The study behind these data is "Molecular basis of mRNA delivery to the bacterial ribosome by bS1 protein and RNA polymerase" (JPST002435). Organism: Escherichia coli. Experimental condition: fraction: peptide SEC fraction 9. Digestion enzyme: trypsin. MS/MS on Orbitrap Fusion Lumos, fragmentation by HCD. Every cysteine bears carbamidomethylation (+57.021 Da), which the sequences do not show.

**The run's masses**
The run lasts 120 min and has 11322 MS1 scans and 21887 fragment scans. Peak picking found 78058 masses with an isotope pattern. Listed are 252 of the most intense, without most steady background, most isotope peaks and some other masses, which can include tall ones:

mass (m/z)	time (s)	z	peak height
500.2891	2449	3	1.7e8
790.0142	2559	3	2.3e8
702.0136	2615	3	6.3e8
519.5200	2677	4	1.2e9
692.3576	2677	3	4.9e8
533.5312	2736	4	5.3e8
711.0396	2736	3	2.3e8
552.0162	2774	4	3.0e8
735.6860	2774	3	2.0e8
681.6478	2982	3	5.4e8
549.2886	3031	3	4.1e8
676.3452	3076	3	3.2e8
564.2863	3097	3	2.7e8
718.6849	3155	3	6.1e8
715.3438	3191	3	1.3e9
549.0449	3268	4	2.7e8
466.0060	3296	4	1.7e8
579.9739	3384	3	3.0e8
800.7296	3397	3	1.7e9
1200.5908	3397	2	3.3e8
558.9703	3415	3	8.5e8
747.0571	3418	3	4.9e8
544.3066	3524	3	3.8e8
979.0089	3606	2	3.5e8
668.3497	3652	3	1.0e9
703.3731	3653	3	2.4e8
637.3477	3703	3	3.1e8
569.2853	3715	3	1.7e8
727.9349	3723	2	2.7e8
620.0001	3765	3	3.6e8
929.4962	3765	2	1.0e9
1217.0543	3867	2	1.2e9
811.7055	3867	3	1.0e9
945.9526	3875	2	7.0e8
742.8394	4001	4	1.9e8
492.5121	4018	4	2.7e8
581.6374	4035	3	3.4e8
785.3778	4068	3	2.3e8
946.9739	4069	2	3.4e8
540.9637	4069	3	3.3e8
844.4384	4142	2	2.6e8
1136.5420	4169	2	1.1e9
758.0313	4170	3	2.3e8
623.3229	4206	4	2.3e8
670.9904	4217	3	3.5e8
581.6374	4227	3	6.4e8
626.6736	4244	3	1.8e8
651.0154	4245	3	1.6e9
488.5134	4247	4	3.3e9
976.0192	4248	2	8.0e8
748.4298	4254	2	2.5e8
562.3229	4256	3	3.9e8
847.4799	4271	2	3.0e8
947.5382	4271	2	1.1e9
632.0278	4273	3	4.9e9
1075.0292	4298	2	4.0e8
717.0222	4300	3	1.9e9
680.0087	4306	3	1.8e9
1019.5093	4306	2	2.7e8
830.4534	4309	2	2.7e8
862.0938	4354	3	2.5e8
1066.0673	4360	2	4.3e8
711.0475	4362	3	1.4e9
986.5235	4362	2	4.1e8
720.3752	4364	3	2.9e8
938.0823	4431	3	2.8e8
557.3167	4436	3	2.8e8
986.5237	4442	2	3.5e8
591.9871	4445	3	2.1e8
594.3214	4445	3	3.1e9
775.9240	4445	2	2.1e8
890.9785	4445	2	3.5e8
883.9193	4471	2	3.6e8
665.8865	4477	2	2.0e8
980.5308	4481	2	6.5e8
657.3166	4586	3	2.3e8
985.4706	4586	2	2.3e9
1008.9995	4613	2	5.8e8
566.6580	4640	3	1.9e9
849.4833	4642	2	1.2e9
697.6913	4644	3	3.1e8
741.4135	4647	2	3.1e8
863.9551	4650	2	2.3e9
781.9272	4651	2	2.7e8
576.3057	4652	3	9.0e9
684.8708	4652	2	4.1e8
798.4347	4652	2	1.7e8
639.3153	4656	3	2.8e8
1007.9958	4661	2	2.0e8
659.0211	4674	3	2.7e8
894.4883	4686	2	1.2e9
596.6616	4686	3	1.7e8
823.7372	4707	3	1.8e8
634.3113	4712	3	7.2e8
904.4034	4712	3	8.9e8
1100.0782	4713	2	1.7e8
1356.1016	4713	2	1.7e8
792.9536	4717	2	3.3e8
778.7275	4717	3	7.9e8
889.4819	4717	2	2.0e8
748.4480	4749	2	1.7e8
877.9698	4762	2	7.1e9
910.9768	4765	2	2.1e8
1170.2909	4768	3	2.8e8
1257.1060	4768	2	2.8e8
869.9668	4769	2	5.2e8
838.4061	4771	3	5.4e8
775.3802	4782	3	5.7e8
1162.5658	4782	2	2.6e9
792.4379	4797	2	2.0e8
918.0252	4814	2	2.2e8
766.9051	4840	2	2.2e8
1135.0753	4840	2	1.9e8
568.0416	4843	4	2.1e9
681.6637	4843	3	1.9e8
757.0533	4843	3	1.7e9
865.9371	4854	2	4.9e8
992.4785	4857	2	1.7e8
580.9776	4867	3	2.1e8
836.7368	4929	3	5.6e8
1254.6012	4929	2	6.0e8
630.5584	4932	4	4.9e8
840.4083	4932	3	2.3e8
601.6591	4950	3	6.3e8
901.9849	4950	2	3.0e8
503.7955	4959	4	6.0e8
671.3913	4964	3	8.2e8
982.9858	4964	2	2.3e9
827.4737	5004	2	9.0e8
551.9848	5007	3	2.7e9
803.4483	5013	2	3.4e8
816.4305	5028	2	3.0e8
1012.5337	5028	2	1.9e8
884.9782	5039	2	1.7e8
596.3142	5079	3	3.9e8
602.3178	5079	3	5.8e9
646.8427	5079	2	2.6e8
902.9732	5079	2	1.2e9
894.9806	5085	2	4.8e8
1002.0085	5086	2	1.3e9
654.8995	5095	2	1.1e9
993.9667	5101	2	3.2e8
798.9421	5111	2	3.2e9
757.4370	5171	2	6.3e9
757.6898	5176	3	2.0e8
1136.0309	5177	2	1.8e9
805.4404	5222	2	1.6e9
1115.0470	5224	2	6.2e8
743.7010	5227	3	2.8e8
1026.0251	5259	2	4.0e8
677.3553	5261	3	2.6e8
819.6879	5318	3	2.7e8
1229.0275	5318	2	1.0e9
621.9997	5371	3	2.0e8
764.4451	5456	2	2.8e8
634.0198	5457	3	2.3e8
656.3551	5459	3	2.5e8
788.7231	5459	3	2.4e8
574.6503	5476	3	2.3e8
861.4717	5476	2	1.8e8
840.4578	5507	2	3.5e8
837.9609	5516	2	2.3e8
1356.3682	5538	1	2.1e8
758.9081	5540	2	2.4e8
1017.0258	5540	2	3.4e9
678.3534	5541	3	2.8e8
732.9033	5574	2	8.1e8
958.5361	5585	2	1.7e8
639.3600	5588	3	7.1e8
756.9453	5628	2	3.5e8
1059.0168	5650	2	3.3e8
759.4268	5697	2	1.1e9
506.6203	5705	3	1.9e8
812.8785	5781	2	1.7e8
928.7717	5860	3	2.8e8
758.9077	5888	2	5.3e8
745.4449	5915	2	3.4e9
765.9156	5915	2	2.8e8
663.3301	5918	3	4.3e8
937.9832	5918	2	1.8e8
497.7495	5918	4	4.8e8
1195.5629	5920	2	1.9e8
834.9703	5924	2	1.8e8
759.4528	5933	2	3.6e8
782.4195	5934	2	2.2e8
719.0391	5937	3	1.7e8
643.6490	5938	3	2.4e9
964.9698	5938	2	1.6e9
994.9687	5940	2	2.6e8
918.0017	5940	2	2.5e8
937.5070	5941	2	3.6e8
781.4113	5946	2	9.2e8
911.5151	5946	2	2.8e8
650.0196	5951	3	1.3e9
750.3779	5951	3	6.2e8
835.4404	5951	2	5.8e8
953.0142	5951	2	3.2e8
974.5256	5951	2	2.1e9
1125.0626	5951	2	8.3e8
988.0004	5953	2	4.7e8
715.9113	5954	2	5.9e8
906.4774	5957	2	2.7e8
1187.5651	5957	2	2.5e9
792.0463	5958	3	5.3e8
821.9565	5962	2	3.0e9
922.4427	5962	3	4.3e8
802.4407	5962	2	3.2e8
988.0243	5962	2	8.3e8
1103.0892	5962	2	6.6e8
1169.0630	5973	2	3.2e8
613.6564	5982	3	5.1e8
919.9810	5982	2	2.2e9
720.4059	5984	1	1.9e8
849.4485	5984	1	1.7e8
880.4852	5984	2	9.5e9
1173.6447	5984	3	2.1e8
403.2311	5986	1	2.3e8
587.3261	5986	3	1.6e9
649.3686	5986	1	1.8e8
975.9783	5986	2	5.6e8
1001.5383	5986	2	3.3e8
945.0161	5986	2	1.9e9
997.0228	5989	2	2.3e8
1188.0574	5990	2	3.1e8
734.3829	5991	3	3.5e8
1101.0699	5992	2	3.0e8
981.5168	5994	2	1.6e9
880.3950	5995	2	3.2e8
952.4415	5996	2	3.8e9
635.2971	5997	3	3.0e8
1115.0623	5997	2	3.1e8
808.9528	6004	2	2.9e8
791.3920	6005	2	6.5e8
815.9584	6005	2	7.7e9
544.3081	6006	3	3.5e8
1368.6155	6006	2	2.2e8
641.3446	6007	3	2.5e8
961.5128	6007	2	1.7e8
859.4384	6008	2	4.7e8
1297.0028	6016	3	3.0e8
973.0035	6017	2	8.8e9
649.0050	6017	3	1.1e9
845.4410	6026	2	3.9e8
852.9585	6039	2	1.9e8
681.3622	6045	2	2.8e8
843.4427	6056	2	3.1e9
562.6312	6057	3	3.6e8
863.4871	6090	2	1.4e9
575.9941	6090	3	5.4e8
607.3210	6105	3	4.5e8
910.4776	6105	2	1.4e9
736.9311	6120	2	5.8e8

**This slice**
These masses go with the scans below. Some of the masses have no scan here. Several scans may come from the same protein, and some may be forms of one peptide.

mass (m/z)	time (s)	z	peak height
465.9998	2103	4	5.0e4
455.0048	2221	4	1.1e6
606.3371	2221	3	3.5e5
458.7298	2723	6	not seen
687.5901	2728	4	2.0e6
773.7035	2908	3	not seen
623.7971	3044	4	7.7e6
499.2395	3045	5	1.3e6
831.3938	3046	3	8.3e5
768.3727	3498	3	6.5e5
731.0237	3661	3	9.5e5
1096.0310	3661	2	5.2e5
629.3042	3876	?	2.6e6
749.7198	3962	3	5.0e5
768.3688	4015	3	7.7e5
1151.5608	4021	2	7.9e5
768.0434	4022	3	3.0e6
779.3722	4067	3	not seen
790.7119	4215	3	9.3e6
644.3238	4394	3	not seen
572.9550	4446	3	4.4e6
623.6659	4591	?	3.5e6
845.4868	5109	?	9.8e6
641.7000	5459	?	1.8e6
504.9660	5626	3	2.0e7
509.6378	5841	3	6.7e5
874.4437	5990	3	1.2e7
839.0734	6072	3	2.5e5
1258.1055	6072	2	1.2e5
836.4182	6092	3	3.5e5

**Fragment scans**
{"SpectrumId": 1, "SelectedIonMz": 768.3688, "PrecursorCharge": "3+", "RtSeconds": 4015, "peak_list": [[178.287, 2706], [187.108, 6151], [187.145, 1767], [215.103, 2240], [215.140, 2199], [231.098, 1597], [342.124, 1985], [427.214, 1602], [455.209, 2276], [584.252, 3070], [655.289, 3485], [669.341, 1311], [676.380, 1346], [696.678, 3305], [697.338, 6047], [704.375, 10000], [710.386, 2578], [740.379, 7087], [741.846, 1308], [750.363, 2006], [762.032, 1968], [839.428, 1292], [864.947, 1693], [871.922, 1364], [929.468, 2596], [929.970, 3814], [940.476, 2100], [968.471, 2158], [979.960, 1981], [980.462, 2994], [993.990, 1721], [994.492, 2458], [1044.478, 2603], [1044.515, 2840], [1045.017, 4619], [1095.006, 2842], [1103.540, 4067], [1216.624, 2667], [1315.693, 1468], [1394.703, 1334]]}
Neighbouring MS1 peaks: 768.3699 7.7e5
Peptide: DVTEEEGNIVIYTEPTDLHK picked at isotope +1 - low, 45%; alternatively DVTEEEGN[Deamidated]IVIYTEPTDLHK - very low, 10%
Source protein: Probable transcriptional regulatory protein YeeN (yeeN, Q8X8V5), if the peptide is right
Peak assignments (first sequence): a2 (187.11), b2 (215.10), y18+++ (696.68), y6 (710.39), y7 (839.43), y15++ (864.95), y16++ (929.47), y16++ M+1 (929.97), y8 (940.48), y17++ (993.99), y17++ M+1 (994.49), y18++ (1044.52), y18++ M+1 (1045.02), y9 (1103.54), y10 (1216.62), y11 (1315.69)

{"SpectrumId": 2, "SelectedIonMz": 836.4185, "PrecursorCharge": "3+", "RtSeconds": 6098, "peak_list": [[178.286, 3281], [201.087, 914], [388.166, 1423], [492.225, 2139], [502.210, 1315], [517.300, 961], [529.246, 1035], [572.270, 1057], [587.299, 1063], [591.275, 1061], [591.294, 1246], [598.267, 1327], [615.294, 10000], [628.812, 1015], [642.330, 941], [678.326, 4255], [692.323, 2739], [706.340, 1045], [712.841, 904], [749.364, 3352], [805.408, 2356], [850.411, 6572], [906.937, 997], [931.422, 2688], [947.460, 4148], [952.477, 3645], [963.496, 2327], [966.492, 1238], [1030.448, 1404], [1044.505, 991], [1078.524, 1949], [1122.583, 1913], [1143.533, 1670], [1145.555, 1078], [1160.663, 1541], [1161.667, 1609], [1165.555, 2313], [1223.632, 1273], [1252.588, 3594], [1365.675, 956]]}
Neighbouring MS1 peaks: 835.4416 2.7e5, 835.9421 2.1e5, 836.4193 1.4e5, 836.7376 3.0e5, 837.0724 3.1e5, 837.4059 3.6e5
Peptide: WDEVGVDVVAE[Methyl]ATGLFLTDETAR - very low, 15%; alternatively WDE[Methyl]VGVDVVAEATGLFLTDETAR - very low, 10%; alternatively WDEVGVD[Methyl]VVAEATGLFLTDETAR - very low, 5%; alternatively WD[Methyl]EVGVDVVAEATGLFLTDETAR - very low, 5%
Source protein: Glyceraldehyde-3-phosphate dehydrogenase A (gapA, P0A9B4), if the peptide is right
Peak assignments (first sequence): y5 (591.28), y6 (692.32), y7 (805.41), y8 (952.48), y10 (1122.58), y11 (1223.63)

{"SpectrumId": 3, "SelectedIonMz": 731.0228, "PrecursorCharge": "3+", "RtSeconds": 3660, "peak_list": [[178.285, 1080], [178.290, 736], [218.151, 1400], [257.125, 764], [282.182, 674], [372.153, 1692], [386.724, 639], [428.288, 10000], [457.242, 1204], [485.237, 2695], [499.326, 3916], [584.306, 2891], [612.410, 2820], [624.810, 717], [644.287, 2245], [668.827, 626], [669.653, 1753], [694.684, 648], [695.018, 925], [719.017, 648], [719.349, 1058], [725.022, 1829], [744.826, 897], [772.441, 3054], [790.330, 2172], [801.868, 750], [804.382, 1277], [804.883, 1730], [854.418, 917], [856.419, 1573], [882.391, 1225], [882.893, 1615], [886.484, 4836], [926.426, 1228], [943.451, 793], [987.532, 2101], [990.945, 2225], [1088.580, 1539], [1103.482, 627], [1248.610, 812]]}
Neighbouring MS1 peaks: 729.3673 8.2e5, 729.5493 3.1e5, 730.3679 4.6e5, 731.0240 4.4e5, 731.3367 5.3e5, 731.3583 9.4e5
Peptide: AGQDIVSNASCTTNCLAPLAK - high, 99%
Source protein: Glyceraldehyde-3-phosphate dehydrogenase A (gapA, P0A9B4)
Peak assignments: y2 (218.15), b3 (257.13), int(LAP) (282.18), b4 (372.15), y7++ (386.72), y4 (428.29), a5 (457.24), b5 (485.24), y5 (499.33), b6 (584.31), y6 (612.41), y11++ (624.81), p-H2O+++ (725.02), y7 (772.44), y15++ (804.38), y15++ M+1 (804.88), b9 (856.42), y8 (886.48), b10-NH3 (926.43), b10 (943.45), y9 (987.53), y10 (1088.58), b11 (1103.48), y11 (1248.61)

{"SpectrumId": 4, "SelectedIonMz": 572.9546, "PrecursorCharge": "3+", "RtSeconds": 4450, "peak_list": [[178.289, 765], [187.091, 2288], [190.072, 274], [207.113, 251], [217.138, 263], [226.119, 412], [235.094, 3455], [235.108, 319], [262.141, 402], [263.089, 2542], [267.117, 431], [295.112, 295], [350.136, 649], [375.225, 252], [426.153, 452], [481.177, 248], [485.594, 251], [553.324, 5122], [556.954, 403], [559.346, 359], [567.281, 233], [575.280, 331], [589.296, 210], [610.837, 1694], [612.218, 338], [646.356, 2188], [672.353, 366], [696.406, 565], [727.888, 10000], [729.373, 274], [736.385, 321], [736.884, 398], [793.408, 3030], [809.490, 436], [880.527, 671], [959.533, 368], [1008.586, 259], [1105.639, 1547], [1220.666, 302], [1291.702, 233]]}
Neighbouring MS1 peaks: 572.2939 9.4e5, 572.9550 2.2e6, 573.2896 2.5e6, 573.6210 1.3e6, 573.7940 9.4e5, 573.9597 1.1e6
Peptide: MMYADPQALHALLDK - high, 99%
Source protein: Uroporphyrinogen decarboxylase (hemE, Q8X6X5)
Peak assignments: int(YA-CO) (207.11), int(PQ) (226.12), a2 (235.09), int(YA) (235.11), y2 (262.14), b2 (263.09), int(MY-CO) (267.12), int(MY) (295.11), int(YAD) (350.14), y3 (375.23), b3 (426.15), int(MYAD) (481.18), y13+++ (485.59), y10++ (553.32), y5 (559.35), p-NH3+++ (567.28), y11++ (610.84), b5 (612.22), y12++ (646.36), y6 (696.41), y13++ (727.89), y14++ (793.41), y7 (809.49), y8 (880.53), y9 (1008.59), y10 (1105.64), y11 (1220.67), y12 (1291.70)

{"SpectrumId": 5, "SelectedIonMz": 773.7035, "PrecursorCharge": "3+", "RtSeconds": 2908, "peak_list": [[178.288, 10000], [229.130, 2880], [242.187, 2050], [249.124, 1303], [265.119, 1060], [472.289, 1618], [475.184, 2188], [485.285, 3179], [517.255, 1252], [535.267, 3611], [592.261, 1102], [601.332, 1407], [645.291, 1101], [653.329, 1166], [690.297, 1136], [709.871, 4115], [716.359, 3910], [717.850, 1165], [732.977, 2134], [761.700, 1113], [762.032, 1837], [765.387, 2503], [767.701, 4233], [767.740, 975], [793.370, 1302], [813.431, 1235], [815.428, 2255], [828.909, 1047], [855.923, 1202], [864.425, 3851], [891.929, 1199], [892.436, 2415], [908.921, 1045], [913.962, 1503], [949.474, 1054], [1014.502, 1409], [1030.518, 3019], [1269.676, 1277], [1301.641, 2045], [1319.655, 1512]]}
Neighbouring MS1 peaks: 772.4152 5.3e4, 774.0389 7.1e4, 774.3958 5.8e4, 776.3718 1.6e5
Peptide: EYEAVAIGHM[Oxidation]TAGGTVDEPISR - fairly high, 90%
Source protein: Ribosomal large subunit pseudouridine synthase D (rluD, Q8X9F0)
Peak assignments: a2 (265.12), y4 (472.29), b4-H2O (475.18), b5 (592.26), y5 (601.33), b12++ (645.29), y6 (716.36), p-H2O+++ (767.70), b16-H2O++ (793.37), y7 (815.43), y16++ (828.91), y17++ (864.43), y18++ (913.96), y19++ (949.47), y10 (1030.52)

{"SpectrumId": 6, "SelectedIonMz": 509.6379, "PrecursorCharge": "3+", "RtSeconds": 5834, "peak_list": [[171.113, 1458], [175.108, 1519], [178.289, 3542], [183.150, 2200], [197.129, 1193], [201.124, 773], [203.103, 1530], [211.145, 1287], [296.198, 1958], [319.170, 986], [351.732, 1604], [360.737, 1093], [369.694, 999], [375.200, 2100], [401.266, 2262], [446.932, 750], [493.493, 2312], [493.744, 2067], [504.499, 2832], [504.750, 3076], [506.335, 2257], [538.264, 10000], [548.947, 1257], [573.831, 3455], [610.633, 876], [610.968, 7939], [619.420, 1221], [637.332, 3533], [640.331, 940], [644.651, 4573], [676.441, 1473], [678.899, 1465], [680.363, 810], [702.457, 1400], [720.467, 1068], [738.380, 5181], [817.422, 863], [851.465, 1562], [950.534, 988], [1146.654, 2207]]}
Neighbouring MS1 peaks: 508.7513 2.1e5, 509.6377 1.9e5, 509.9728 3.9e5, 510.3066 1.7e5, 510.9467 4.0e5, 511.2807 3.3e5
Peptide: no confident match

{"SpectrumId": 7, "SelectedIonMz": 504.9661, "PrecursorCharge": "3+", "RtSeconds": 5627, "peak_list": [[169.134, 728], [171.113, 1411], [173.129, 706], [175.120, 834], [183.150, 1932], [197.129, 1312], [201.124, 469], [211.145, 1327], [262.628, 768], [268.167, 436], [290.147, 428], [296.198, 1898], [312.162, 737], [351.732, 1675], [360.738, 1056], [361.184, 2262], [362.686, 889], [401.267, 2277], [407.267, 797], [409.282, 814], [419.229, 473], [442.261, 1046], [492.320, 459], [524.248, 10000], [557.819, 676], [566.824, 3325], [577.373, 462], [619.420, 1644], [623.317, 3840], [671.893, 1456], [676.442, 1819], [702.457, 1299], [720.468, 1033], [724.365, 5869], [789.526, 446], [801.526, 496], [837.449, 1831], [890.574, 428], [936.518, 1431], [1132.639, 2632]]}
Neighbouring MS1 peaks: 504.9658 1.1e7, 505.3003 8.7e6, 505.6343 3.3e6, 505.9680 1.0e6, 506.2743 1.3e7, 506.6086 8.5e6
Peptide: GLPIPVVITVYADR - high, 99%
Source protein: Large ribosomal subunit protein uL11 (rplK, P0A7J9)
Peak assignments: int(PV-CO) (169.13), b2 (171.11), int(TV-CO) (173.13), y1 (175.12), int(LP-CO) (183.15), int(PV) (197.13), int(TV) (201.12), int(LP) (211.15), y4++ (262.63), b3 (268.17), y2 (290.15), int(PVV) (296.20), y5++ (312.16), y3 (361.18), y6++ (362.69), int(PIPV) (407.27), int(IPVV) (409.28), y7++ (419.23), y4 (524.25), y10-H2O++ (557.82), y10++ (566.82), b6 (577.37), int(PIPVVI) (619.42), y5 (623.32), y12++ (671.89), b7 (676.44), y6 (724.37), b8 (789.53), y7 (837.45), b9 (890.57), y8 (936.52), y10 (1132.64)

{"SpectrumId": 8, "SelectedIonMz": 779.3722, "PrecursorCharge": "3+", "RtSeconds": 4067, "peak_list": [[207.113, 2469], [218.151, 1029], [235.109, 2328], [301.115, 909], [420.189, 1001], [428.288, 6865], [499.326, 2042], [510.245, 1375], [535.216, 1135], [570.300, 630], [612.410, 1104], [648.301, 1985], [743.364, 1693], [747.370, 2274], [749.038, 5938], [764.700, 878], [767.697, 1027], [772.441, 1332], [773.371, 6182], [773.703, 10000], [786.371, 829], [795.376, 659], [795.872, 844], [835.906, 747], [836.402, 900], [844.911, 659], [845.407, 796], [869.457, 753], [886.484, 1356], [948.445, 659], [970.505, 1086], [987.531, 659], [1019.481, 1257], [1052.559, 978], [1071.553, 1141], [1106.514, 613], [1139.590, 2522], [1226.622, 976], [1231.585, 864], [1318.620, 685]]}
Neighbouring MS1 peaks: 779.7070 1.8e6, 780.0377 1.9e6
Against scan 3, this peptide measures about 145.05 Da heavier. Shared peaks include that scan's y2, y4, y5, y6, y7, y8 and y9.
Peptide: YAGQDIVSNASCT[Dehydrated]TNCLAPLAK - medium, 80%; alternatively YAGQDIVSNAS[Dehydrated]CTTNCLAPLAK - very low, 10%
Source protein: Glyceraldehyde-3-phosphate dehydrogenase A (gapA, P0A9B4)
Peak assignments (first sequence): a2 (207.11), y2 (218.15), b2 (235.11), int(GQD) (301.12), b4 (420.19), y4 (428.29), y5 (499.33), b5 (535.22), y6 (612.41), b6 (648.30), b7 (747.37), y7 (772.44), p-H2O+++ (773.37), p-NH3+++ (773.70), y15-H2O++ (786.37), y15++ (795.38), y15++ M+1 (795.87), y16-H2O++ (835.91), y16-NH3++ (836.40), y16++ (844.91), y16++ M+1 (845.41), y8-NH3 (869.46), y8 (886.48), b9 (948.45), y9-NH3 (970.51), y9 (987.53), b10 (1019.48), y10-H2O (1052.56), b11 (1106.51)

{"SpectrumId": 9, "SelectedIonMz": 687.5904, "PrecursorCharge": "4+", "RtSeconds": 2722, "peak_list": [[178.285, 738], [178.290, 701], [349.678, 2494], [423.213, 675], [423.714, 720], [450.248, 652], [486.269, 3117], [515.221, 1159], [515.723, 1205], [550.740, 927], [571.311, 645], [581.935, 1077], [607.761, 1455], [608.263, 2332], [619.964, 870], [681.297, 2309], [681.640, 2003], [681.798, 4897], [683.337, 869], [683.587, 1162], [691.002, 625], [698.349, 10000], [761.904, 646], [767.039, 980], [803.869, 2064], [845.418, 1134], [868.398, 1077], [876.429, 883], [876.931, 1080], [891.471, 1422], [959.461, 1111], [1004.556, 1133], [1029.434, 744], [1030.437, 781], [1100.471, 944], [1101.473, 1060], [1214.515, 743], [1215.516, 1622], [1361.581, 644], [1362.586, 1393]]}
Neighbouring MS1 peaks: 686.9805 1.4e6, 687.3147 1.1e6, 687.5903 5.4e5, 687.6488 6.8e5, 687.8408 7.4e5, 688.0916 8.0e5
Peptide: VRGDYGGYKDDSGVHHLNVLDFQR - fairly high, 90%
Source protein: 1,4-dihydroxy-2-naphthoyl-CoA synthase (menB, P0ABU0)
Peak assignments: y3 (450.25), y9++ (571.31), b16+++ (581.94), p-NH3++++ (683.34), p-NH3++++ M+1 (683.59), b15++ (803.87), b8 (868.40), y15++ (876.43), y15++ M+1 (876.93), y7 (891.47), y8 (1004.56)
Looks chimeric with: TVTHM[Oxidation]QDEAANFPDPVDR/3 at m/z 686.98, with y4 (486.27), y6 (698.35), y7 (845.42), y8 (959.46), b9 (1029.43), b10 (1100.47), b11 (1214.52), b12 (1361.58)

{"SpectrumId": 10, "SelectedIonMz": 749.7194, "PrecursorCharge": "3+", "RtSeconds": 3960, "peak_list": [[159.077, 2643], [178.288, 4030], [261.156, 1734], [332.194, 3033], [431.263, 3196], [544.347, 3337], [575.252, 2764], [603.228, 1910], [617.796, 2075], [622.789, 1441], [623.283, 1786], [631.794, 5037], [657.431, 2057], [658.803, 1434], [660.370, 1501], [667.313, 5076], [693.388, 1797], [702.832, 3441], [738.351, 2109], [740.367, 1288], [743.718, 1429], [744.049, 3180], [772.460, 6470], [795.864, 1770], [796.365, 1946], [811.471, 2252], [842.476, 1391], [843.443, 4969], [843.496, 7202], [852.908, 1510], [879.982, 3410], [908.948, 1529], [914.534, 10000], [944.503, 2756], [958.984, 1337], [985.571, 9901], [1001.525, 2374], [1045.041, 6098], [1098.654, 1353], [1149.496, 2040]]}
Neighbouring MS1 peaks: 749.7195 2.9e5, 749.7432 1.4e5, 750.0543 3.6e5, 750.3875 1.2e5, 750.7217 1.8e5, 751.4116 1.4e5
Peptide: SASNENFRDQLAAADIIVANK - high, 99%
Source protein: Zinc chaperone YeiR (yeiR, P33030)
Peak assignments: b2 (159.08), y2 (261.16), y3 (332.19), y4 (431.26), y5 (544.35), b10++ (575.25), b11-H2O++ (622.79), b11-NH3++ (623.28), b11++ (631.79), y6 (657.43), b12-NH3++ (658.80), b12++ (667.31), b13++ (702.83), b14++ (738.35), p-H2O+++ (743.72), p-NH3+++ (744.05), y7 (772.46), b15++ (795.86), b15++ M+1 (796.37), y8 (843.50), y16++ (879.98), b17++ (908.95), y9 (914.53), y17++ (944.50), y10 (985.57), y18++ (1001.53), y19++ (1045.04), y11 (1098.65), b10 (1149.50)

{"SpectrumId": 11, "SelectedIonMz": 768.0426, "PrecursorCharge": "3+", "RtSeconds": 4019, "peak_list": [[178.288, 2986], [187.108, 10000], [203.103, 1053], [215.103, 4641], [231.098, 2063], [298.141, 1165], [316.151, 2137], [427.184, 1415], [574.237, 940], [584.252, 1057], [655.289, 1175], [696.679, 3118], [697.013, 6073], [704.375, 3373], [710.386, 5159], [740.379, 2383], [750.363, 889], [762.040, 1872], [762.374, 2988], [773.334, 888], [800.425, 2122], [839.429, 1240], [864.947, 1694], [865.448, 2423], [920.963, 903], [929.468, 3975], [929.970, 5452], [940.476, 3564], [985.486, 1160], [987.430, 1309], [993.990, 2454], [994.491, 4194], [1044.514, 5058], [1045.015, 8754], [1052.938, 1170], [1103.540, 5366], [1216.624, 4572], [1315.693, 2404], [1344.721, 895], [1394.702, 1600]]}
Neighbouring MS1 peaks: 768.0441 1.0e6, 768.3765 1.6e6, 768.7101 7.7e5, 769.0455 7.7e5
Peptide: DVTEEEGNIVIYTEPTDLHK - high, 99%
Source protein: Probable transcriptional regulatory protein YeeN (yeeN, Q8X8V5)
Peak assignments: a2 (187.11), int(TE-CO) (203.10), b2 (215.10), int(TE) (231.10), b3-H2O (298.14), b3 (316.15), b4-H2O (427.18), b5 (574.24), y18+++ (696.68), y18+++ M+1 (697.01), y6 (710.39), p-H2O+++ (762.04), p-NH3+++ (762.37), y14++ (800.43), y7 (839.43), y15++ (864.95), y15++ M+1 (865.45), y16-NH3++ (920.96), y16++ (929.47), y16++ M+1 (929.97), y8 (940.48), b9 (987.43), y17++ (993.99), y17++ M+1 (994.49), y18++ (1044.51), y18++ M+1 (1045.02), y9 (1103.54), y10 (1216.62), y11 (1315.69)

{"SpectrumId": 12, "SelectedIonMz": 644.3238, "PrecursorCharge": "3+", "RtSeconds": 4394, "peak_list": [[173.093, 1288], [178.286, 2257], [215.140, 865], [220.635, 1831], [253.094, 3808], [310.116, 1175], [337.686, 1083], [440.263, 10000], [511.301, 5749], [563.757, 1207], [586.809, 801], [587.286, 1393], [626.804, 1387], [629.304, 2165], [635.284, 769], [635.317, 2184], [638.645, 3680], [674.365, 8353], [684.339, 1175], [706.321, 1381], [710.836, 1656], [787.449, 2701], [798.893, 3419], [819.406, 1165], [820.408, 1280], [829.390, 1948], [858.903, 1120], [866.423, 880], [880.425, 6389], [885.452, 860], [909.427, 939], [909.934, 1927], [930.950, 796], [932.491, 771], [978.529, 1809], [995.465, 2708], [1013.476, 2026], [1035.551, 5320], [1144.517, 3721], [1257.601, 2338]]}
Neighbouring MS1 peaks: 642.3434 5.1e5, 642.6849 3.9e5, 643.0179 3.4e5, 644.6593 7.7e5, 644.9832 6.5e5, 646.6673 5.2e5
Peptide: VALQGNMDPSMLYAPPAR - fairly high, 90%
Source protein: Uroporphyrinogen decarboxylase (hemE, Q8X6X5)
Peak assignments: y4++ (220.64), y6++ (337.69), y4 (440.26), y5 (511.30), p-NH3+++ (638.65), y6 (674.37), y7 (787.45), b8 (829.39), b10-H2O (995.47), b10 (1013.48), b11 (1144.52), b12 (1257.60)
Looks chimeric with: QIQEINTGILIANGADMK/3 at m/z 643.68, with y6 (635.28), y7 (706.32), y8 (819.41), y9 (932.49)

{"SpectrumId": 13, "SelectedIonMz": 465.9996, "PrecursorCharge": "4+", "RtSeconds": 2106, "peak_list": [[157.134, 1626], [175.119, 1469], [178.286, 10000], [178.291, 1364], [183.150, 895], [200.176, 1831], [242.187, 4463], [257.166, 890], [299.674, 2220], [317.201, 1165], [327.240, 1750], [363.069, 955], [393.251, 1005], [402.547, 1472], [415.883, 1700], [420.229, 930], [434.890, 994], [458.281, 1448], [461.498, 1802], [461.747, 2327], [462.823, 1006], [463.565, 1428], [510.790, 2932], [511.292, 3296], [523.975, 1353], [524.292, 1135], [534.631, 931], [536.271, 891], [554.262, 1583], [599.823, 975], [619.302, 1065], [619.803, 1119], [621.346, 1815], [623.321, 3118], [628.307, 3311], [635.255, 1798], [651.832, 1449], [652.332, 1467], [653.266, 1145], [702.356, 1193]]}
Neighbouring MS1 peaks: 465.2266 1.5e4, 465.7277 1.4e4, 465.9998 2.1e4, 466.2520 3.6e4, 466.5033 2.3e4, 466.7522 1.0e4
Peptide: KVVMTGPSKDNT[Dehydrated]PMFVK - very low, 15%; alternatively KVVMTGPSKD[Dehydrated]NTPMFVK - very low, 15%; alternatively KVVMTGPS[Dehydrated]KDNTPMFVK - very low, 10%
Source protein: Glyceraldehyde-3-phosphate dehydrogenase A (gapA, P0A9B4), if the peptide is right
Peak assignments (first sequence): a2 (200.18), b6-H2O++ (299.67), b3 (327.24), y3 (393.25), y11+++ (415.88), y12+++ (434.89), b4 (458.28), p-H2O++++ (461.50), p-NH3++++ (461.75), y4 (524.29), y5 (621.35), y11++ (623.32), y12++ (651.83), y12++ M+1 (652.33), y13++ (702.36)

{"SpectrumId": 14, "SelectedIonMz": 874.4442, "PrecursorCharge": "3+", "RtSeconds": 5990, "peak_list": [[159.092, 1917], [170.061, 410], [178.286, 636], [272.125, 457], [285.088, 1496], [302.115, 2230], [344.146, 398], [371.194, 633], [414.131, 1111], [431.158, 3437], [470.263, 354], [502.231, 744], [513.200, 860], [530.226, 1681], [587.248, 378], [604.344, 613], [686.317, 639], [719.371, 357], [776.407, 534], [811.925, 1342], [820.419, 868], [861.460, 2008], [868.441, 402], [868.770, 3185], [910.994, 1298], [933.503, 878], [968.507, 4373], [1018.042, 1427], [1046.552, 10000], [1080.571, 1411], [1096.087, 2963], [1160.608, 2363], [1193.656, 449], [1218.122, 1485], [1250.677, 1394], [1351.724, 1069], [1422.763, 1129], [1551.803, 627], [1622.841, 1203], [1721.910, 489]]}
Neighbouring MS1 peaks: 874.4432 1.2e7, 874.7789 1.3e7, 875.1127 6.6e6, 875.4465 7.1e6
Peptide: WDEVGVDVVAEATGLFLTDETARK - high, 99%
Source protein: Glyceraldehyde-3-phosphate dehydrogenase A (gapA, P0A9B4)
Peak assignments: imm. W (159.09), int(GVD) (272.13), b2 (302.12), int(DEV) (344.15), int(VGVD) (371.19), b3 (431.16), a4 (502.23), b4 (530.23), b5 (587.25), y5 (604.34), b6 (686.32), y6 (719.37), y14++ (776.41), y15++ (811.93), y7 (820.42), y16++ (861.46), p-H2O+++ (868.44), p-NH3+++ (868.77), y17++ (910.99), y8 (933.50), y18++ (968.51), y19++ (1018.04), y20++ (1046.55), y9 (1080.57), y21++ (1096.09), y22++ (1160.61), y10 (1193.66), y23++ (1218.12), y11 (1250.68), y12 (1351.72), y13 (1422.76), y14 (1551.80), y15 (1622.84), y16 (1721.91)

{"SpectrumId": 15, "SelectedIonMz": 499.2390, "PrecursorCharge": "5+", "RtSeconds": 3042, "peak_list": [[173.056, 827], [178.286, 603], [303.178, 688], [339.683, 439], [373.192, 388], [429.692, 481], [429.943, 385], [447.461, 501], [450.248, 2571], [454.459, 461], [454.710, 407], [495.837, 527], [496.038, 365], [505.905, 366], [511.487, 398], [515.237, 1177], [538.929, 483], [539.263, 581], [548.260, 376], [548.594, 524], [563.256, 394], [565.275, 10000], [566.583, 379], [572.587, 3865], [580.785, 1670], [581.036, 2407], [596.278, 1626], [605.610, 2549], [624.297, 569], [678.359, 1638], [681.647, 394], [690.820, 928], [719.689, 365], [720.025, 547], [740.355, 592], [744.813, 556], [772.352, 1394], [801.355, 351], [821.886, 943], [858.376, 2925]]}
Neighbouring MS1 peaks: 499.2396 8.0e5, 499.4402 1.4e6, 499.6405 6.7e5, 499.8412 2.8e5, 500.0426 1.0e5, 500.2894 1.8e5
Peptide: GDYGGYKDDSGVHHLNVLDFQR - fairly high, 90%
Source protein: 1,4-dihydroxy-2-naphthoyl-CoA synthase (menB, P0ABU0)
Peak assignments: b2 (173.06), y2 (303.18), y5++ (339.68), y3 (450.25), p-NH3^5 (495.84), p-NH3^5 M+1 (496.04), y4 (565.28), b16+++ (572.59), b17+++ (605.61), y5 (678.36), b19+++ (681.65), y19+++ (719.69), y19+++ M+1 (720.03), b14++ (744.81), b15++ (801.36), b16++ (858.38)

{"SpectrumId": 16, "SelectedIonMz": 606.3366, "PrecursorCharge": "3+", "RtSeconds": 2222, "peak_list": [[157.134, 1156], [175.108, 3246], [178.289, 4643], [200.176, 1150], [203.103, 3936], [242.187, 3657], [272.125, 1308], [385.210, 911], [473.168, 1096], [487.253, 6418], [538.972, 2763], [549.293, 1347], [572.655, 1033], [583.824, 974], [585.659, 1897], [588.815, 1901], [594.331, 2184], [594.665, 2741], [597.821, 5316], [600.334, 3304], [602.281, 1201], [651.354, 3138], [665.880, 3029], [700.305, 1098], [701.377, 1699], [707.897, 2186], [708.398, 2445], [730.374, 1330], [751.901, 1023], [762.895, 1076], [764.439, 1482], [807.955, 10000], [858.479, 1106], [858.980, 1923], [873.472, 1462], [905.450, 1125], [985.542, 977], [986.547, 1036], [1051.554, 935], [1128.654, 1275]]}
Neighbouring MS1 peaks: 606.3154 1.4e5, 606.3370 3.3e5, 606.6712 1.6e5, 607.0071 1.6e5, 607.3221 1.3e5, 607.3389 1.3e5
Peptide: TTSILHLLAHKDPNEK - high, 99%
Source protein: Zinc chaperone YeiR (yeiR, P33030)
Peak assignments: a2 (175.11), b2 (203.10), b3-H2O (272.13), b4-H2O (385.21), y4 (487.25), y14+++ (538.97), y15+++ (572.66), p-H2O+++ (600.33), y5 (602.28), y11++ (651.35), b12++ (665.88), y12++ (707.90), y12++ M+1 (708.40), y6 (730.37), y13++ (764.44), y14++ (807.96), y15++ (858.48), y15++ M+1 (858.98), y9 (1051.55)

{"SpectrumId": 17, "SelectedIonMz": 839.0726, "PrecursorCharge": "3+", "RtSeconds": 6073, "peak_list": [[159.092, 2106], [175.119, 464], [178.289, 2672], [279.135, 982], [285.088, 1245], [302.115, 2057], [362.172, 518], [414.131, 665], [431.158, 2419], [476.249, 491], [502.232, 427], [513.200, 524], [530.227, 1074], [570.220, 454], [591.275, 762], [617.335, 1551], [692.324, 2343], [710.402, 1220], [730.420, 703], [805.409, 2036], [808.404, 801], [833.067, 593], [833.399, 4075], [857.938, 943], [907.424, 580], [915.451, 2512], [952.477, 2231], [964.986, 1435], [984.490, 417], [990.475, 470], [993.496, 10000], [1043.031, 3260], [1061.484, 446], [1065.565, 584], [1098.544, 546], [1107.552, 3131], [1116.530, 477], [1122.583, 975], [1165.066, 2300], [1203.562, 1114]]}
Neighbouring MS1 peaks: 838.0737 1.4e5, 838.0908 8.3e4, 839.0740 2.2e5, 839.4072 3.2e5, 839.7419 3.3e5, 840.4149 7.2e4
Compared with scan 14, this peptide measures about 106.11 Da lighter. The peaks in common include that scan's b2, b3 and b4. Moved by the same mass, divided by the ion's charge: that scan's y16++ to 808.40 (y15++ here), y17++ to 857.94 (y16++ here), y18++ to 915.45 (y17++ here), y19++ to 964.99 (y18++ here), y20++ to 993.50 (y19++ here).
Peptide: WDEVGVDVVAEATGLFLTDETAR plus a sodium ion in place of a proton (+21.982 Da), site not determined - fairly high, 90%
Source protein: Glyceraldehyde-3-phosphate dehydrogenase A (gapA, P0A9B4)
Peak assignments: imm. W (159.09), y1 (175.12), b2 (302.12), b3 (431.16), y4 (476.25), a4 (502.23), b4 (530.23), y5 (591.28), y6 (692.32), y7 (805.41), y15++ (808.40), p-H2O+++ (833.07), p-NH3+++ (833.40), y16++ (857.94), y17++ (915.45), y8 (952.48), y18++ (964.99), y19-H2O++ (984.49), y19++ (993.50), y20++ (1043.03), y9 (1065.57), y21-H2O++ (1098.54), y21++ (1107.55), y10 (1122.58), y22++ (1165.07)

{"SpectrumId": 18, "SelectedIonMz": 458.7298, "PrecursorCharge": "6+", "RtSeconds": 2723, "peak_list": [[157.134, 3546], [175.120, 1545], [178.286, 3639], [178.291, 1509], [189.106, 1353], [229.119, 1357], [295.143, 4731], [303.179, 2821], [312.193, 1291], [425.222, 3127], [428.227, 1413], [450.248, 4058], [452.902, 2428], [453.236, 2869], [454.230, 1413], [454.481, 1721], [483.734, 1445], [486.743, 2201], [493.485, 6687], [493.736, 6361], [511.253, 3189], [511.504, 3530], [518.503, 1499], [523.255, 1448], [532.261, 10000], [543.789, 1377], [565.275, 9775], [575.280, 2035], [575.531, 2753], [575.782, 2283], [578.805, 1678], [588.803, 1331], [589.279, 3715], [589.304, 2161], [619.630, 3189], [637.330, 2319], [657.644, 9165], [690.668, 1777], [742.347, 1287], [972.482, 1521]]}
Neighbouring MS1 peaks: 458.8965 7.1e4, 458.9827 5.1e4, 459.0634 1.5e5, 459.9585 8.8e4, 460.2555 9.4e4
Compared with scan 15, the neutral mass is about 255.18 Da heavier. Recurring here: that scan's y2, y3 and y4. Shifted by that mass, divided by the ion's charge: scan 15's b2 to 428.23 (b4 here), b16+++ to 657.64 (b18+++ here), b17+++ to 690.67 (b19+++ here).
Peptide: VRGDYGGYKDDSGVHHLNVLDFQR - fairly high, 90%
Source protein: 1,4-dihydroxy-2-naphthoyl-CoA synthase (menB, P0ABU0)
Peak assignments: y1 (175.12), y2 (303.18), b4 (428.23), y3 (450.25), y4 (565.28), b17+++ (619.63), b18+++ (657.64), b19+++ (690.67)

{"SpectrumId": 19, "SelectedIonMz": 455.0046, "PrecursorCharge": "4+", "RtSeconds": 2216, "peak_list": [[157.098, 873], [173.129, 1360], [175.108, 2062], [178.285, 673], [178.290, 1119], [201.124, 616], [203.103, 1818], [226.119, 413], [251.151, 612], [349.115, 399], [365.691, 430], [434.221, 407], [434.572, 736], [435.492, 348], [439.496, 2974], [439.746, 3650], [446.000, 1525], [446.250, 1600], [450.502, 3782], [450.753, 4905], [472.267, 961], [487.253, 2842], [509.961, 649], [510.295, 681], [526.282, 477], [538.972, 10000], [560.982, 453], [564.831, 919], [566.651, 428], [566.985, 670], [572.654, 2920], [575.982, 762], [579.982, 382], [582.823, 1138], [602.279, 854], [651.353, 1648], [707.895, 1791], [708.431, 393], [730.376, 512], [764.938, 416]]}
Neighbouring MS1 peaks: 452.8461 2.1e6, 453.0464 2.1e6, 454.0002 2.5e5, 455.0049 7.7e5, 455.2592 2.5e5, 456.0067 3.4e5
Same neutral mass as scan 16, at another charge and at about the same time. Recurring here: scan 16's b2, y4, y5, y6, y11++, y12++, y14+++ and y15+++.
Peptide: TTSILHLLAHKDPNEK - high, 99%
Source protein: Zinc chaperone YeiR (yeiR, P33030)
Peak assignments: int(SI-CO) (173.13), a2 (175.11), int(SI) (201.12), b2 (203.10), int(LH) (251.15), y6++ (365.69), y7++ (434.22), y11+++ (434.57), p-H2O++++ (450.50), p-NH3++++ (450.75), y12+++ (472.27), y4 (487.25), y13+++ (509.96), y13+++ M+1 (510.30), y9++ (526.28), y14+++ (538.97), y15+++ (572.65), y10++ (582.82), y5 (602.28), y11++ (651.35), y12++ (707.90), y6 (730.38)

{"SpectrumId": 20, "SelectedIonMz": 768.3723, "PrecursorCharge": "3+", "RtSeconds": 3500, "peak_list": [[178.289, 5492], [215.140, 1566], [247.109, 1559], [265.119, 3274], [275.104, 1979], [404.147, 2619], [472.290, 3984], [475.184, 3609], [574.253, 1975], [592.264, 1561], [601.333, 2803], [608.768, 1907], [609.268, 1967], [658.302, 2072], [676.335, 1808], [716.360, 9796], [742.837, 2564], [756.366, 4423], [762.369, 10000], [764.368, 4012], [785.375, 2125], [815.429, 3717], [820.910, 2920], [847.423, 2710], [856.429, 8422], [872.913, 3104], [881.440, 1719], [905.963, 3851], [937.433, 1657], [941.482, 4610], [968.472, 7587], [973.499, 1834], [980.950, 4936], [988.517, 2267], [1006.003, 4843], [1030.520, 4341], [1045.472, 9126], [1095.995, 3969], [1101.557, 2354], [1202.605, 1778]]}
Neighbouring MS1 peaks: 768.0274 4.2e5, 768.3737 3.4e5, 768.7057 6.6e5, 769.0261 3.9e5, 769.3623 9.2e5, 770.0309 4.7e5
Against scan 5, this peptide measures about 15.99 Da lighter. The peaks in common include that scan's b5, y4, y5, y6, y7 and y10. Shifted by that mass, divided by the ion's charge: scan 5's y16++ to 820.91, y17++ to 856.43, y18++ to 905.96, y19++ to 941.48.
Peptide: EYEAVAIGHMTAGGTVDEPISR - high, 99%
Source protein: Ribosomal large subunit pseudouridine synthase D (rluD, Q8X9F0)
Peak assignments: a2 (265.12), b2-H2O (275.10), b3-H2O (404.15), y4 (472.29), b4-H2O (475.18), b5-H2O (574.25), b5 (592.26), y5 (601.33), y6 (716.36), p-H2O+++ (762.37), y15++ (764.37), b16-H2O++ (785.38), y7 (815.43), y16++ (820.91), y17-H2O++ (847.42), y17++ (856.43), y18++ (905.96), y19++ (941.48), y9 (973.50), y20++ (1006.00), y10 (1030.52), y11 (1101.56), y12 (1202.61)

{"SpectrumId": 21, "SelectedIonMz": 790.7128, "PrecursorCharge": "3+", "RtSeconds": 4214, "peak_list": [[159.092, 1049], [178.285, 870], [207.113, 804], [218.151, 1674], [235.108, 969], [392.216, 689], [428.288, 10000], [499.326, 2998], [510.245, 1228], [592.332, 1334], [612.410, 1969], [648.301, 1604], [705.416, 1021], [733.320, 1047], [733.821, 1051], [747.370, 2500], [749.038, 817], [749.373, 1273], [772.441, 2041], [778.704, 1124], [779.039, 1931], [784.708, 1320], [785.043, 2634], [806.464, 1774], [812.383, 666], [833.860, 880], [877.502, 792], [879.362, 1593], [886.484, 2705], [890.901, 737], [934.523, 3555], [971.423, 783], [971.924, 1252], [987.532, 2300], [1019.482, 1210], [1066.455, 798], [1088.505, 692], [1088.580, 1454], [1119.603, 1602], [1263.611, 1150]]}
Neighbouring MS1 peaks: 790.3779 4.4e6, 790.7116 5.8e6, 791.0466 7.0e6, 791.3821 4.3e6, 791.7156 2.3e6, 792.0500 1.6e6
Peptide: unidentified

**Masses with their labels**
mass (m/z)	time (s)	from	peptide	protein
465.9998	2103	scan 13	KVVMTGPSKDNT[Dehydrated]PMFVK (only a guess)	gapA, if the peptide is right
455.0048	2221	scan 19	TTSILHLLAHKDPNEK	yeiR
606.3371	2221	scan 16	TTSILHLLAHKDPNEK	yeiR
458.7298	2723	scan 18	VRGDYGGYKDDSGVHHLNVLDFQR	menB
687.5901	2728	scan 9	VRGDYGGYKDDSGVHHLNVLDFQR	menB
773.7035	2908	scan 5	EYEAVAIGHM[Oxidation]TAGGTVDEPISR	rluD
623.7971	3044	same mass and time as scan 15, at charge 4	GDYGGYKDDSGVHHLNVLDFQR	menB
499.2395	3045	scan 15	GDYGGYKDDSGVHHLNVLDFQR	menB
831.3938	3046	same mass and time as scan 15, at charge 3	GDYGGYKDDSGVHHLNVLDFQR	menB
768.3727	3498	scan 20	EYEAVAIGHMTAGGTVDEPISR	rluD
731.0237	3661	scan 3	AGQDIVSNASCTTNCLAPLAK	gapA
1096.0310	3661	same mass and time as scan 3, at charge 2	AGQDIVSNASCTTNCLAPLAK	gapA
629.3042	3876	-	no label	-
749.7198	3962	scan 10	SASNENFRDQLAAADIIVANK	yeiR
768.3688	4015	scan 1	DVTEEEGNIVIYTEPTDLHK picked at isotope +1 (only a guess)	yeeN, if the peptide is right
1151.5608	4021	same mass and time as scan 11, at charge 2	DVTEEEGNIVIYTEPTDLHK	yeeN
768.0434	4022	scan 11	DVTEEEGNIVIYTEPTDLHK	yeeN
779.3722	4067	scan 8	YAGQDIVSNASCT[Dehydrated]TNCLAPLAK (site uncertain)	gapA
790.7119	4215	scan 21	no label	-
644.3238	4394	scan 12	VALQGNMDPSMLYAPPAR	hemE
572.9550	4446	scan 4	MMYADPQALHALLDK	hemE
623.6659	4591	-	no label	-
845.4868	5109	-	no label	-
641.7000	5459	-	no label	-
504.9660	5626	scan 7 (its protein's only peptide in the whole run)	GLPIPVVITVYADR	rplK (rests on one peptide)
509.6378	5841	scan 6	no label	-
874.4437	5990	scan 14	WDEVGVDVVAEATGLFLTDETARK	gapA
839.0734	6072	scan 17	WDEVGVDVVAEATGLFLTDETAR + a sodium ion in place of a proton (+21.982 Da) (site open)	gapA
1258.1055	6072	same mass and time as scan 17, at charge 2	WDEVGVDVVAEATGLFLTDETAR with a sodium ion in place of a proton (+21.982 Da) (unlocalised)	gapA
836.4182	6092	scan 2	WDEVGVDVVAE[Methyl]ATGLFLTDETAR (only a guess)	gapA, if the peptide is right

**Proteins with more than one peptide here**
- Scans 3, 8, 14 and 17: 4 peptides of Glyceraldehyde-3-phosphate dehydrogenase A (gapA, P0A9B4). These scans cover residues 85-108 and 139-160 of its 331 residues. Scans 2 and 13 may belong here too.
- Scans 4 and 12: 2 peptides of Uroporphyrinogen decarboxylase (hemE, Q8X6X5). These scans cover residues 170-184 and 286-303 of its 354 residues.
- Scans 9, 15 and 18: 2 peptides of 1,4-dihydroxy-2-naphthoyl-CoA synthase (menB, P0ABU0). These scans cover residues 90-113 of its 285 residues.
- Scans 10, 16 and 19: 2 peptides of Zinc chaperone YeiR (yeiR, P33030). These scans cover residues 16-31 and 133-153 of its 328 residues.